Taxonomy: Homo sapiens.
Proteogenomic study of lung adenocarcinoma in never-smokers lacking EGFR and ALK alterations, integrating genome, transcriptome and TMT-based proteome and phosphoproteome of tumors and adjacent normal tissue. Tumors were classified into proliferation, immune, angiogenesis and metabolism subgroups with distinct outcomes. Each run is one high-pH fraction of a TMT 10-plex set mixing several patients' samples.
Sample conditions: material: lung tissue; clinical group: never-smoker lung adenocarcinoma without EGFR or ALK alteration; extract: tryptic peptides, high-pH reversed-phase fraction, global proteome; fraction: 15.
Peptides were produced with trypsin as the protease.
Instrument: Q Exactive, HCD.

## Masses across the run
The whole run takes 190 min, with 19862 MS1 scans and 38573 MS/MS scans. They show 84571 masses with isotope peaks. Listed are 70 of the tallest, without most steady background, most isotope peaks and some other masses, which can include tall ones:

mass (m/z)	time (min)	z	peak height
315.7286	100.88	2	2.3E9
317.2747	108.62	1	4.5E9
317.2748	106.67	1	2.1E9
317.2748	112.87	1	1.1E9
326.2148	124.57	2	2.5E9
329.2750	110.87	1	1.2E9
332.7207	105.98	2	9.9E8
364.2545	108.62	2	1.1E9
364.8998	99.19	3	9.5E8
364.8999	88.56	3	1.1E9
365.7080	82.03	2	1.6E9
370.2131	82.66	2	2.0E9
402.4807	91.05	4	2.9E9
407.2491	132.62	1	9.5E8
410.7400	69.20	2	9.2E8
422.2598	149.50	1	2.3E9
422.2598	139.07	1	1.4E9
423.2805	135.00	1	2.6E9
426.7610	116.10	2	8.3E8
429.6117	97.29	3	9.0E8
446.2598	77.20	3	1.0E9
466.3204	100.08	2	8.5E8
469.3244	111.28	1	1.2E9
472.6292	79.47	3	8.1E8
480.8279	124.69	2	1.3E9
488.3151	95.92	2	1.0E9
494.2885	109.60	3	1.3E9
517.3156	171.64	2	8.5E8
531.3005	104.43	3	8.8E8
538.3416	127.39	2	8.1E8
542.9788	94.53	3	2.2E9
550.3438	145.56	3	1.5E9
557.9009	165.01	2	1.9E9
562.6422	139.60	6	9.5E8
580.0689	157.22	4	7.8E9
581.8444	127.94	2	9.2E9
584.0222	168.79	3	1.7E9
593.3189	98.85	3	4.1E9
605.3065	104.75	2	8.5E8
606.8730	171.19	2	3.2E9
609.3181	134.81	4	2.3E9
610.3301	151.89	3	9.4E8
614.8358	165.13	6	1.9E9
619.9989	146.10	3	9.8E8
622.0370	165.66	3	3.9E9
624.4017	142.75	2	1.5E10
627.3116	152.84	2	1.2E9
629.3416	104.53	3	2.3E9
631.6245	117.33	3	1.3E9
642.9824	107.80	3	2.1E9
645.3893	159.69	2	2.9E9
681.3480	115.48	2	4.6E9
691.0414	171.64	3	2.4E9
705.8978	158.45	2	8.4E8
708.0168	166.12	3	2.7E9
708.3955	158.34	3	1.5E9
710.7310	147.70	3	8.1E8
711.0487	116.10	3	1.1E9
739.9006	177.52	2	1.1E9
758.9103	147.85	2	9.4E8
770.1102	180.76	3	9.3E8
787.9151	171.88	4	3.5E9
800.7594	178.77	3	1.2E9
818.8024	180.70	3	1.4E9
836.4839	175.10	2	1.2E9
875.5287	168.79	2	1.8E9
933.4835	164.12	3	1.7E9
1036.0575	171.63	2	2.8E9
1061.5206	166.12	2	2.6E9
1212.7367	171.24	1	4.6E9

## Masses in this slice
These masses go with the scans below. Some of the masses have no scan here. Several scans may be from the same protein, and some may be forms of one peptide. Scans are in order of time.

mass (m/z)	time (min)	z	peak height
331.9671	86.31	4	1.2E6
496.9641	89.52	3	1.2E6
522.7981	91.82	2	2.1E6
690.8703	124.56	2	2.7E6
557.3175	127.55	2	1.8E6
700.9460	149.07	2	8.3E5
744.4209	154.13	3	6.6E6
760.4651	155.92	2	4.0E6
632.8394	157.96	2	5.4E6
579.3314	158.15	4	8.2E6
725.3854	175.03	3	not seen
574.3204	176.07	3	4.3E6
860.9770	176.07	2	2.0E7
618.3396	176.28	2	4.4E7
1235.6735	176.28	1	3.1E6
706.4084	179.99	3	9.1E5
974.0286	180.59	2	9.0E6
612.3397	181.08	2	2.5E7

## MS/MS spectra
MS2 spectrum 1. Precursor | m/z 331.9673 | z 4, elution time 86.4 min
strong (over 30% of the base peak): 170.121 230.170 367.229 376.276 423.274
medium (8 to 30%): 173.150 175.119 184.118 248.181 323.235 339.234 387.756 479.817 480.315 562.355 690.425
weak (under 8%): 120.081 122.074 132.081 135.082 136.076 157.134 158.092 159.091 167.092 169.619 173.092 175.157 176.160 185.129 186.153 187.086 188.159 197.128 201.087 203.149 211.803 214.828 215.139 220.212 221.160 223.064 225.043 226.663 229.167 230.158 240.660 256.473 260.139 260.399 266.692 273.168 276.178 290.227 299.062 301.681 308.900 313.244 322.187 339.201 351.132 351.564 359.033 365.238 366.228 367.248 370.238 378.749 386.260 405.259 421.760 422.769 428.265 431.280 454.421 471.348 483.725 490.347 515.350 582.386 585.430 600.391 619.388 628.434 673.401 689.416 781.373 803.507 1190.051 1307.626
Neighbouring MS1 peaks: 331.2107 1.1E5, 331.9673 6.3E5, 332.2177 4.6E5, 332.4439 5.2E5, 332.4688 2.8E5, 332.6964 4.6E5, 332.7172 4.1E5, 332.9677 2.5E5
Best candidate: [+229.1629]-HLAEIK[+229.1629]R - 99%
Fragment annotation: y1 (175.119); y2^2 (266.692); y3^2 (323.235); y4^2 (387.756); y5^2 (423.274); y6^2 (479.817); b1 (367.229); b1^2 (184.118); b2 (480.315); b2^2 (240.660); b3^2 (276.178); y1-NH3 (158.092); y2-NH3 (515.350); y3-NH3 (628.434); y4-H2O^2 (378.749); a1 (339.234); internal LA-CO (157.134); internal AE-CO (173.092); internal LA (185.129); internal AE (201.087); internal IK[+229.1629] (471.348); internal EIK[+229.1629]-H2O (582.386); internal EIK[+229.1629] (600.391); whole tag (230.170)

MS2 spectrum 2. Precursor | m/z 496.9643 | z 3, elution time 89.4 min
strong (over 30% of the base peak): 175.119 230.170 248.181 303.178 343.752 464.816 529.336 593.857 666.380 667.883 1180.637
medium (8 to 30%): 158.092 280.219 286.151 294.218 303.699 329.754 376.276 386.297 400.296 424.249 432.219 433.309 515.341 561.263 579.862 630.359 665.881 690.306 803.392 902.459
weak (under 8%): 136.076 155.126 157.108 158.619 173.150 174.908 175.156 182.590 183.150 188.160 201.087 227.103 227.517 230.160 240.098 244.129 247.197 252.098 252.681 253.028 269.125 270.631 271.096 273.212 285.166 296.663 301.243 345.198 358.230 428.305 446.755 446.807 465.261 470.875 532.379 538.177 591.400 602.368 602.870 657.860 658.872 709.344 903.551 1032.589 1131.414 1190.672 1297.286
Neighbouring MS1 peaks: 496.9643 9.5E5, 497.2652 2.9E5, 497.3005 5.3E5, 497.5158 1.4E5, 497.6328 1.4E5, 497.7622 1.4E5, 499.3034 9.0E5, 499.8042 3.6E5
Best candidate: [+229.1629]-K[+229.1629]VIEEEQR - 99%
Fragment annotation: y1 (175.119); y2 (303.178); y3 (432.219); y4 (561.263); y5 (690.306); y6 (803.392); y7 (902.459); b1^2 (294.218); b2^2 (343.752); b3^2 (400.296); b4^2 (464.816); b5^2 (529.336); b6^2 (593.857); y1-H2O (157.108); y1-NH3 (158.092); y2-H2O (285.166); y2-NH3 (286.151); whole tag (230.170)

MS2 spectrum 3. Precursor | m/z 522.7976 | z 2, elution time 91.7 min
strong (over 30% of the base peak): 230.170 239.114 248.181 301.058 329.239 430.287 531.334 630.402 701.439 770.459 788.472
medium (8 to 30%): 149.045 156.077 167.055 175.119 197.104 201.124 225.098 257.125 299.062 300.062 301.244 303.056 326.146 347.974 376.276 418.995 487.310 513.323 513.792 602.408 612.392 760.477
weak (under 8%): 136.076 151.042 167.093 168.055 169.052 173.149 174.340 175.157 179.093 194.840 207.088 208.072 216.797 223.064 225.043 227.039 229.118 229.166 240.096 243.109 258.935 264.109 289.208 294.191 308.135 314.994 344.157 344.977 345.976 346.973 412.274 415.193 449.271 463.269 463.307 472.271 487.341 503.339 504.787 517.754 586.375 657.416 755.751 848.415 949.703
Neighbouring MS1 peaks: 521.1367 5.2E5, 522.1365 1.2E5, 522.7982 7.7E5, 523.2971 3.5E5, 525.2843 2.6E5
Best candidate: [+229.1629]-VTTVASHT - 99%
Fragment annotation: y2 (257.125); y3 (344.157); y4 (415.193); b1 (329.239); b2 (430.287); b3 (531.334); b4 (630.402); b5 (701.439); b6 (788.472); b7^2 (463.269); y2-H2O (239.114); y3-H2O (326.146); b2-H2O (412.274); b3-H2O (513.323); b4-H2O (612.392); b6-H2O (770.459); a1 (301.244); a3 (503.339); a4 (602.408); a6 (760.477); parent-H2O^2 (513.792); internal SH-CO (197.104); internal TV (201.124); internal SH-H2O (207.088); internal SH (225.098); whole tag (230.170)

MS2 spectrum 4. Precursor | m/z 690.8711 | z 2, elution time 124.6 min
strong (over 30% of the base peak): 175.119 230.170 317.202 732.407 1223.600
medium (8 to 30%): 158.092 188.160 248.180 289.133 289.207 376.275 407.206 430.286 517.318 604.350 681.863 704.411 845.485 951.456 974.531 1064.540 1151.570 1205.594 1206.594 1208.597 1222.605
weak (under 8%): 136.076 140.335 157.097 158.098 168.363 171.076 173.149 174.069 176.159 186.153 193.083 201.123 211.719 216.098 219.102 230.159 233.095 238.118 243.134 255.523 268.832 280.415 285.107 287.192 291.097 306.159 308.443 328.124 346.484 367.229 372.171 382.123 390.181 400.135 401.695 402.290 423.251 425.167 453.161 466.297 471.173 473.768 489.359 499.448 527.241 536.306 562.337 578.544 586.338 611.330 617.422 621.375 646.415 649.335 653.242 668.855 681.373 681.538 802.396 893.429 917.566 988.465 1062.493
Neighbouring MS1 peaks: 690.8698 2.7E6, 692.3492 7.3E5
Best candidate: [+229.1629]-SLSSQIETMR - 99%
Fragment annotation: y1 (175.119); y2 (306.159); y3 (407.206); y5 (649.335); y8 (951.456); y9 (1064.540); b1 (317.202); b2 (430.286); b3 (517.318); b4 (604.350); b5 (732.407); b6 (845.485); b7 (974.531); y1-NH3 (158.092); y2-NH3 (289.133); y3-NH3 (390.181); b4-H2O (586.338); a1 (289.207); a2 (402.290); a5 (704.411); parent-H2O^2 (681.863); internal LS (201.123); internal SQ (216.098); internal TM (233.095); internal IE (243.134); whole tag (230.170)

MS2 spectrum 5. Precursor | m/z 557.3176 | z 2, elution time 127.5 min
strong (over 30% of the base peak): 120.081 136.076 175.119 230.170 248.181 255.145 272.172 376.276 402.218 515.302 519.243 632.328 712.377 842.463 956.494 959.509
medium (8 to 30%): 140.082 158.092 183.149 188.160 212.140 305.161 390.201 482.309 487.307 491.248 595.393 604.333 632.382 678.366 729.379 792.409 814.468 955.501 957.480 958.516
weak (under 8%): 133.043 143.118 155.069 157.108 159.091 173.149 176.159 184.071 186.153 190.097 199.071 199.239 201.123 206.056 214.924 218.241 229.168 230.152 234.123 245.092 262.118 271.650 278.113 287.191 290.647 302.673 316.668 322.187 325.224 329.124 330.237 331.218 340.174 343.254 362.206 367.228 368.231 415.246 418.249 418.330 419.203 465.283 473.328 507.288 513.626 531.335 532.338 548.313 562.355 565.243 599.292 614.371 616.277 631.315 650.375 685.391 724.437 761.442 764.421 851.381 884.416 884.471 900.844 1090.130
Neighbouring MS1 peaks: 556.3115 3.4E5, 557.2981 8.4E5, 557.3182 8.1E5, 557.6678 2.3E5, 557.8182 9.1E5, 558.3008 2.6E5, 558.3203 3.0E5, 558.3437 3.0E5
Best candidate: [+229.1629]-C[+57.0215]ELPLPR - 99%
Fragment annotation: y1 (175.119); y2 (272.172); y4 (482.309); y5 (595.393); y6 (724.437); b1 (390.201); b2 (519.243); b3 (632.328); b4 (729.379); b5 (842.463); y1-H2O (157.108); y1-NH3 (158.092); y2-NH3 (255.145); y3-NH3 (368.231); y4-NH3 (465.283); a1 (362.206); a2 (491.248); a3 (604.333); a5 (814.468); parent-H2O^2 (548.313); Imm-C(cam) (133.043); whole tag (230.170)

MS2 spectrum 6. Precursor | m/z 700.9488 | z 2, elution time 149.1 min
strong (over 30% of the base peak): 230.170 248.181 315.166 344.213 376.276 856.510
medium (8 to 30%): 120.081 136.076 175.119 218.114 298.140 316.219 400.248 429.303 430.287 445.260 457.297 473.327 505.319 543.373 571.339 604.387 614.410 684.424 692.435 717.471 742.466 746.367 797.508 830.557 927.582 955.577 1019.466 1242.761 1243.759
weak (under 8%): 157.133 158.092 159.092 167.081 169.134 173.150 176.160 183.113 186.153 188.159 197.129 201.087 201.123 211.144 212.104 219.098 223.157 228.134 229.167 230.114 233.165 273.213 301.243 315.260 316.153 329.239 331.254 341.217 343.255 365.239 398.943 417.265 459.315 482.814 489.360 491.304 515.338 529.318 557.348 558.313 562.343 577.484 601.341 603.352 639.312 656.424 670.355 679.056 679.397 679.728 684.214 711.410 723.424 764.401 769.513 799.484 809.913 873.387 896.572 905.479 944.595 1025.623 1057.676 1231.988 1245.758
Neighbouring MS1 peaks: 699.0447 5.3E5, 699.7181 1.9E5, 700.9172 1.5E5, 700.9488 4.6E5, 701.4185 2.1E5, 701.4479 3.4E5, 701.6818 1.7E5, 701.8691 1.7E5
Best candidate: [+229.1629]-NINLIVQ[+0.9840]K[+229.1629] - 99%
Fragment annotation: y1 (376.276); y2 (505.319); y3 (604.387); y4 (717.471); y5 (830.557); y6 (944.595); y7 (1057.676); b1 (344.213); b2 (457.297); b3 (571.339); b4 (684.424); b5 (797.508); b6 (896.572); b7 (1025.623); a1 (316.219); a2 (429.303); a4 (656.424); a5 (769.513); parent-NH3^2 (692.435); internal INL (341.217); whole tag (230.170)

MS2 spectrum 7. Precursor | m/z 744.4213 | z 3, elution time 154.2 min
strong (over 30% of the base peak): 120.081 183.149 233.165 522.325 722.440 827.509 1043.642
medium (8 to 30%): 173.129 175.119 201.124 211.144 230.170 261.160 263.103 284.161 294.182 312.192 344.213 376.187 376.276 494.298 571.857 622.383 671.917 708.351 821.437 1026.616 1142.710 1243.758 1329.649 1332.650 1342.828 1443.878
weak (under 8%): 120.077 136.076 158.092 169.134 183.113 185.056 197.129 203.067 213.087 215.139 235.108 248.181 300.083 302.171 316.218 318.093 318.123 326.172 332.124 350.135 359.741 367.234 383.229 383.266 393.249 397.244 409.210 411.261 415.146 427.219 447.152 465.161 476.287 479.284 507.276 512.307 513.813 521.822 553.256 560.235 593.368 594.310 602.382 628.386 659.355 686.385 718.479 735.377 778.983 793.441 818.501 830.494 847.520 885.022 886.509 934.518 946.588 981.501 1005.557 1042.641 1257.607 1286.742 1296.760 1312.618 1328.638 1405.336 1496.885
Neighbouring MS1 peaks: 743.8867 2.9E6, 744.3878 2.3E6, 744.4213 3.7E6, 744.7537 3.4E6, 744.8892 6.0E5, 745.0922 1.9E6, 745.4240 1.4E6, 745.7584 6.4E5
Best candidate: LFDSDPITVTVPVEVSRK[+229.1629] - 99%
Fragment annotation: y1 (376.276); y4 (718.479); y4^2 (359.741); y5 (847.520); y6 (946.588); y7 (1043.642); y7^2 (522.325); y8 (1142.710); y8^2 (571.857); y9 (1243.758); y9^2 (622.383); y10 (1342.828); y10^2 (671.917); y11 (1443.878); y11^2 (722.440); y12^2 (778.983); y13^2 (827.509); y14^2 (885.022); b2 (261.160); b3 (376.187); y3-NH3 (602.382); y5-NH3 (830.494); y7-NH3 (1026.616); y7-NH3^2 (513.813); y13-H2O^2 (818.501); b5-H2O (560.235); a2 (233.165); internal VP-CO (169.134); internal TV-CO (173.129); internal TV-H2O (183.113); internal PI-CO (183.149); internal DS-H2O (185.056); internal VP (197.129); internal TV (201.124); internal DS (203.067); internal PI (211.144); internal DP (213.087); internal IT (215.139); internal FD-CO (235.108); internal FD (263.103); internal TVT-H2O (284.161); internal PIT-H2O (294.182); internal DSD-H2O (300.083); internal TVT (302.171); internal PIT (312.192); internal DSD (318.093); internal DPI (326.172); internal FDS-H2O (332.124); internal FDS (350.135); internal VTVP (397.244); internal PITV (411.261); internal DSDP (415.146); internal DPIT (427.219); internal FDSD (465.161); internal PITVT (512.307); Imm-F (120.081); whole tag (230.170)

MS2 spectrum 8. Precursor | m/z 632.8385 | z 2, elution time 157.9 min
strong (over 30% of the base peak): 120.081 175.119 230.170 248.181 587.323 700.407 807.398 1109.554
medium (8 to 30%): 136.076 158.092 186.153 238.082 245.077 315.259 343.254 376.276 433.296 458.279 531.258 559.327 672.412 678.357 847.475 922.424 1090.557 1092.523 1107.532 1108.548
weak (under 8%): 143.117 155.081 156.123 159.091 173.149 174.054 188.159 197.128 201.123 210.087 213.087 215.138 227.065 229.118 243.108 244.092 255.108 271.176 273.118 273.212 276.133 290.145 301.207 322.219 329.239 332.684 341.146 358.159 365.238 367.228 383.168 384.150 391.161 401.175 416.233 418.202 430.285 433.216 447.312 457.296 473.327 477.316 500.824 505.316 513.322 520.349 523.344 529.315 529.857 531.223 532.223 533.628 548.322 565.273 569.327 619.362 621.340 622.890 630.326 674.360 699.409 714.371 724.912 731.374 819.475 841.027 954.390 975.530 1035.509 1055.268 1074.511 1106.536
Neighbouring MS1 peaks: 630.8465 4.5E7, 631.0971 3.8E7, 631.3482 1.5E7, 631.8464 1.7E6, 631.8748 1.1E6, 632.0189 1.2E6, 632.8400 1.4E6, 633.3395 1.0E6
Best candidate: [+229.1629]-IDELFQDR - 99%
Fragment annotation: y1 (175.119); y2 (290.145); y3 (418.202); y4 (565.273); y5 (678.357); y6 (807.398); y7 (922.424); b1 (343.254); b2 (458.279); b3 (587.323); b4 (700.407); b5 (847.475); b6 (975.530); b7 (1090.557); y1-NH3 (158.092); y2-NH3 (273.118); y3-NH3 (401.175); a1 (315.259); a2 (430.285); a3 (559.327); a4 (672.412); a5 (819.475); internal DE-H2O (227.065); internal QD (244.092); internal DE (245.077); internal FQ (276.133); internal DEL (358.159); internal FQD (391.161); Imm-F (120.081); whole tag (230.170)

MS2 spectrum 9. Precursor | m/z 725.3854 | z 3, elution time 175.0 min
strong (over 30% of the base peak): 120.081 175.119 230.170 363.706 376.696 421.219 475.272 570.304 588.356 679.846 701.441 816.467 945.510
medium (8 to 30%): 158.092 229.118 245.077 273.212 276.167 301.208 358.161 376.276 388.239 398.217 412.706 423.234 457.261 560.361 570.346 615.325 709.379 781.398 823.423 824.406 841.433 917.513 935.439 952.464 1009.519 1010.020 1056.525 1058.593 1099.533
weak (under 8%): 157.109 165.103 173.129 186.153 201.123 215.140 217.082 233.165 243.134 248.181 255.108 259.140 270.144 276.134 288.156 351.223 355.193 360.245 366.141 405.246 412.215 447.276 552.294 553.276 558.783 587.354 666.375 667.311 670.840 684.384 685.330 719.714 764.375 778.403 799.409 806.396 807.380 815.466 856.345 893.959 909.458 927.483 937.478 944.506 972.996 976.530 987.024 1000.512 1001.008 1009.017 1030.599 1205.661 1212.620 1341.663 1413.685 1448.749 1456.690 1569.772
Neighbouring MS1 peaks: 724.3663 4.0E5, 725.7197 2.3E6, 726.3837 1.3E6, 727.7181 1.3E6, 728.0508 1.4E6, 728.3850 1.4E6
Best candidate: [+229.1629]-ASSIIDELFQDRFFTR - 99%
Fragment annotation: y1 (175.119); y2 (276.167); y3 (423.234); y4 (570.304); y5^2 (363.706); y6 (841.433); y6^2 (421.219); y8^2 (558.783); y9^2 (615.325); y10^2 (679.846); y14^2 (893.959); y15^2 (937.478); b1 (301.208); b2 (388.239); b3 (475.272); b4 (588.356); b5 (701.441); b6 (816.467); b7 (945.510); b8 (1058.593); b9 (1205.661); b11 (1448.749); b15^2 (1000.512); y1-H2O (157.109); y1-NH3 (158.092); y2-NH3 (259.140); y4-H2O (552.294); y4-NH3 (553.276); y5-NH3 (709.379); y5-NH3^2 (355.193); y6-H2O (823.423); y6-NH3 (824.406); y6-H2O^2 (412.215); y6-NH3^2 (412.706); y7-NH3 (952.464); y8-NH3 (1099.533); y9-NH3 (1212.620); y10-NH3 (1341.663); y10-H2O^2 (670.840); y11-NH3 (1456.690); y12-NH3 (1569.772); b3-H2O (457.261); b4-H2O (570.346); a1 (273.212); a2 (360.245); a3 (447.276); a4 (560.361); a7 (917.513); a8 (1030.599); parent-NH3^3 (719.714); internal SI-CO (173.129); internal SI (201.123); internal EL-CO (215.140); internal DE-CO (217.082); internal ID (229.118); internal EL (243.134); internal DE (245.077); internal SSI-H2O (270.144); internal FQ (276.134); internal SSI (288.156); internal IDE (358.161); Imm-F (120.081); whole tag (230.170); b15^2 M+1 (1001.008)

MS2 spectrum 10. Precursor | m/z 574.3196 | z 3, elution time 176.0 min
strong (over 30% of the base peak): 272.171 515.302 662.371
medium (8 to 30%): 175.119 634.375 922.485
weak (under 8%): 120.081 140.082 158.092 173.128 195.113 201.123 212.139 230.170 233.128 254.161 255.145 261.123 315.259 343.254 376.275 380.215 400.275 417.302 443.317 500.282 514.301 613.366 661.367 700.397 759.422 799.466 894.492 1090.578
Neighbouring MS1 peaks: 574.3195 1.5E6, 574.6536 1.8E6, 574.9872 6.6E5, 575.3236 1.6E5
Best candidate: [+229.1629]-LGDFPYVSILDPR - 99%
Fragment annotation: y1 (175.119); y2 (272.171); y4 (500.282); y5 (613.366); y6 (700.397); y7 (799.466); b1 (343.254); b2 (400.275); b3 (515.302); b4 (662.371); b5 (759.422); b6 (922.485); y1-NH3 (158.092); y2-H2O (254.161); y2-NH3 (255.145); b8-H2O (1090.578); a1 (315.259); a4 (634.375); a6 (894.492); internal SI-CO (173.128); internal SI (201.123); internal PY-CO (233.128); internal PY (261.123); Imm-F (120.081); whole tag (230.170)

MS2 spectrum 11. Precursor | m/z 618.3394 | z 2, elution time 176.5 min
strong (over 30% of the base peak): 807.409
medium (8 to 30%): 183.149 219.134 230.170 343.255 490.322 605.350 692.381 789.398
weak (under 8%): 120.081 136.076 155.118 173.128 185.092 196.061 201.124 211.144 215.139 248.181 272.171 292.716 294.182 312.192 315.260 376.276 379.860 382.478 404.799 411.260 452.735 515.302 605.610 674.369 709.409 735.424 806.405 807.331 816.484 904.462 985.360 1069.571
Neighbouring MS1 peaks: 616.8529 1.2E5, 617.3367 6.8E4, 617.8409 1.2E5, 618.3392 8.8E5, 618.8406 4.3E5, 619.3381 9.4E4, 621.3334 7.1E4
Best candidate: [+229.1629]-LFDSDPITV - 99%
Fragment annotation: y2 (219.134); b1 (343.255); b2 (490.322); b3 (605.350); b4 (692.381); b5 (807.409); b6 (904.462); y2-H2O (201.124); y4-H2O (411.260); b4-H2O (674.369); b5-H2O (789.398); a1 (315.260); internal PI-CO (183.149); internal PI (211.144); internal IT (215.139); internal PIT-H2O (294.182); internal PIT (312.192); Imm-F (120.081); whole tag (230.170)

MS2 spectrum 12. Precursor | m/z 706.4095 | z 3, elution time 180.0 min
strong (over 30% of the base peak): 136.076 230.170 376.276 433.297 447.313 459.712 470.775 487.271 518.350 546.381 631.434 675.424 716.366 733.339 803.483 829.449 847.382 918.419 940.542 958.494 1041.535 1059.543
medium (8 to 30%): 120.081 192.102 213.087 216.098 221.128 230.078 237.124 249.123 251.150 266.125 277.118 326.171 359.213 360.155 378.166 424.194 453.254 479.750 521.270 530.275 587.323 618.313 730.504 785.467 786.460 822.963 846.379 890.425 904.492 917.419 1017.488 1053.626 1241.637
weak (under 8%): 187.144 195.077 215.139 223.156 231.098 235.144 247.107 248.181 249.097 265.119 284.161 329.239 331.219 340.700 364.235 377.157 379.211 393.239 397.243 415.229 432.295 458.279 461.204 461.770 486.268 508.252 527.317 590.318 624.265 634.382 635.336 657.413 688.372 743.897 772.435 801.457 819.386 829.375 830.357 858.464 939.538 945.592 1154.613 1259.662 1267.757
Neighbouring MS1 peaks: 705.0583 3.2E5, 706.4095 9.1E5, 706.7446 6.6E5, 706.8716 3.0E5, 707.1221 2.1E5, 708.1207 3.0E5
Best candidate: [+229.1629]-VEEEIQ[+0.9840]TLSQVLAAK[+229.1629] - 99%
Fragment annotation: y1 (376.276); y2 (447.313); y3 (518.350); y4 (631.434); y5 (730.504); y7 (945.592); b1 (329.239); b2 (458.279); b3 (587.323); b4 (716.366); b5 (829.449); b6 (958.494); b7 (1059.543); b9 (1259.662); b7-H2O (1041.535); b8-H2O (1154.613); b9-H2O (1241.637); a4 (688.372); a5 (801.457); whole tag (230.170)

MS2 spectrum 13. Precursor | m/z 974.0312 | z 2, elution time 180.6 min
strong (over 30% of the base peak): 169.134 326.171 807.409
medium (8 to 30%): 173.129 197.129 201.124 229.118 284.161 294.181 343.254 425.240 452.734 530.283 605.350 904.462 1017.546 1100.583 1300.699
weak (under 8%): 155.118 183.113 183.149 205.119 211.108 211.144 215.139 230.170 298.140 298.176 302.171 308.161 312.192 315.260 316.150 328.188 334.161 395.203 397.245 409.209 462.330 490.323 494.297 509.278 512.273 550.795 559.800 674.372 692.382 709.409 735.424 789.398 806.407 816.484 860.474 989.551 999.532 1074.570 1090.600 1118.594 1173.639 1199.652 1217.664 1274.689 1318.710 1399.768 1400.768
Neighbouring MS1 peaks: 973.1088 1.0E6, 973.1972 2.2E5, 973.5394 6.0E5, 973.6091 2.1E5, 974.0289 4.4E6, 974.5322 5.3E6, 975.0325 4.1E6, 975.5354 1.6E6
Relative to scan 11, the neutral mass is about 711.38 Da heavier. Recurring here: that scan's b1, b2, b3, b4, b5 and b6.
Best candidate: [+229.1629]-LFDSDPITVTVPVEVS - 99%
Fragment annotation: y2 (205.119); y3 (334.161); y5 (530.283); b1 (343.254); b2 (490.323); b3 (605.350); b4 (692.382); b5 (807.409); b6 (904.462); b7 (1017.546); b8 (1118.594); b9 (1217.664); b10 (1318.710); y3-H2O (316.150); y5-H2O (512.273); b4-H2O (674.372); b5-H2O (789.398); b7-H2O (999.532); b8-H2O (1100.583); b9-H2O (1199.652); b10-H2O (1300.699); b11-H2O (1399.768); a1 (315.260); a2 (462.330); a7 (989.551); a8 (1090.600); internal VP-CO (169.134); internal TV-CO (173.129); internal TV-H2O (183.113); internal PI-CO (183.149); internal VP (197.129); internal TV (201.124); internal VE-H2O (211.108); internal PI (211.144); internal IT (215.139); internal VE (229.118); internal TVT-H2O (284.161); internal PIT-H2O (294.181); internal TVP (298.176); internal TVT (302.171); internal PIT (312.192); internal DPI (326.171); internal VEV (328.188); internal VTVP (397.245); internal VPVE (425.240); whole tag (230.170); b11-H2O M+1 (1400.768)

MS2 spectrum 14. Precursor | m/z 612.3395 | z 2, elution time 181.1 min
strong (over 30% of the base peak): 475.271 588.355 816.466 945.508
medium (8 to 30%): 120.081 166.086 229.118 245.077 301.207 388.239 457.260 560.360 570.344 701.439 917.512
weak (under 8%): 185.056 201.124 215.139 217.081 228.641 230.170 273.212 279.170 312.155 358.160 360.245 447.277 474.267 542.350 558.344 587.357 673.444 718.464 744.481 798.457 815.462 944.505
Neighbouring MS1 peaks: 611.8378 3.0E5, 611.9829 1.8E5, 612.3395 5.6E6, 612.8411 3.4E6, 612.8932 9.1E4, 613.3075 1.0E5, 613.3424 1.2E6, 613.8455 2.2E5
Relative to scan 9, this peptide measures about 950.47 Da lighter. The peaks in common include that scan's b1, b2, b3, b4, b5, b6 and b7.
Best candidate: [+229.1629]-ASSIIDELF - 99%
Fragment annotation: y1 (166.086); y2 (279.170); b1 (301.207); b2 (388.239); b3 (475.271); b4 (588.355); b5 (701.439); b6 (816.466); b7 (945.508); b3-H2O (457.260); b4-H2O (570.344); b6-H2O (798.457); a1 (273.212); a2 (360.245); a3 (447.277); a4 (560.360); a5 (673.444); a7 (917.512); internal SI (201.124); internal DE-CO (217.081); internal ID (229.118); internal DE (245.077); internal IDE (358.160); Imm-F (120.081); whole tag (230.170)

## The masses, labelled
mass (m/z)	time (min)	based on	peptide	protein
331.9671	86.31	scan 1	[+229.1629]-HLAEIK[+229.1629]R	TPD52
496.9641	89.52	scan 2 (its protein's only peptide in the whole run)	[+229.1629]-K[+229.1629]VIEEEQR	PDE3A (rests on one peptide)
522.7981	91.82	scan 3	[+229.1629]-VTTVASHT	CLU
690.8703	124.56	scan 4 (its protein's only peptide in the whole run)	[+229.1629]-SLSSQIETMR	COL5A2 (rests on one peptide)
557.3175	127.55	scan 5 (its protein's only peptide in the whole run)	[+229.1629]-C[+57.0215]ELPLPR	REPS2 (rests on one peptide)
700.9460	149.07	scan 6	[+229.1629]-NINLIVQ[+0.9840]K[+229.1629]	AP2B1 (or a close relative)
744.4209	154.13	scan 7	LFDSDPITVTVPVEVSRK[+229.1629]	CLU
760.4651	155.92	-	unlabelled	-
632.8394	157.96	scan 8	[+229.1629]-IDELFQDR	CLU
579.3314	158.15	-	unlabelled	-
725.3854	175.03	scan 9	[+229.1629]-ASSIIDELFQDRFFTR	CLU
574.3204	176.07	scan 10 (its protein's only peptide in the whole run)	[+229.1629]-LGDFPYVSILDPR	UBXN7 (rests on one peptide)
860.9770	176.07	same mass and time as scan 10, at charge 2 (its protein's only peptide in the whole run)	[+229.1629]-LGDFPYVSILDPR	UBXN7 (rests on one peptide)
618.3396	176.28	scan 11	[+229.1629]-LFDSDPITV	CLU
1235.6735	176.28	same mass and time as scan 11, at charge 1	[+229.1629]-LFDSDPITV	CLU
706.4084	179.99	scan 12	[+229.1629]-VEEEIQ[+0.9840]TLSQVLAAK[+229.1629]	TPD52
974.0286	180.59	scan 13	[+229.1629]-LFDSDPITVTVPVEVS	CLU
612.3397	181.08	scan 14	[+229.1629]-ASSIIDELF	CLU

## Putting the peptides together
- Scans 1 and 12: 2 peptides of Tumor protein D52 (TPD52, P55327). These scans cover residues 86-100 and 103-109 of its 224 residues.
- Scans 3, 7, 8, 9, 11, 13 and 14: 7 peptides of Clusterin (CLU, P10909). These scans cover residues 183-198, 386-393 and 409-426 of its 449 residues.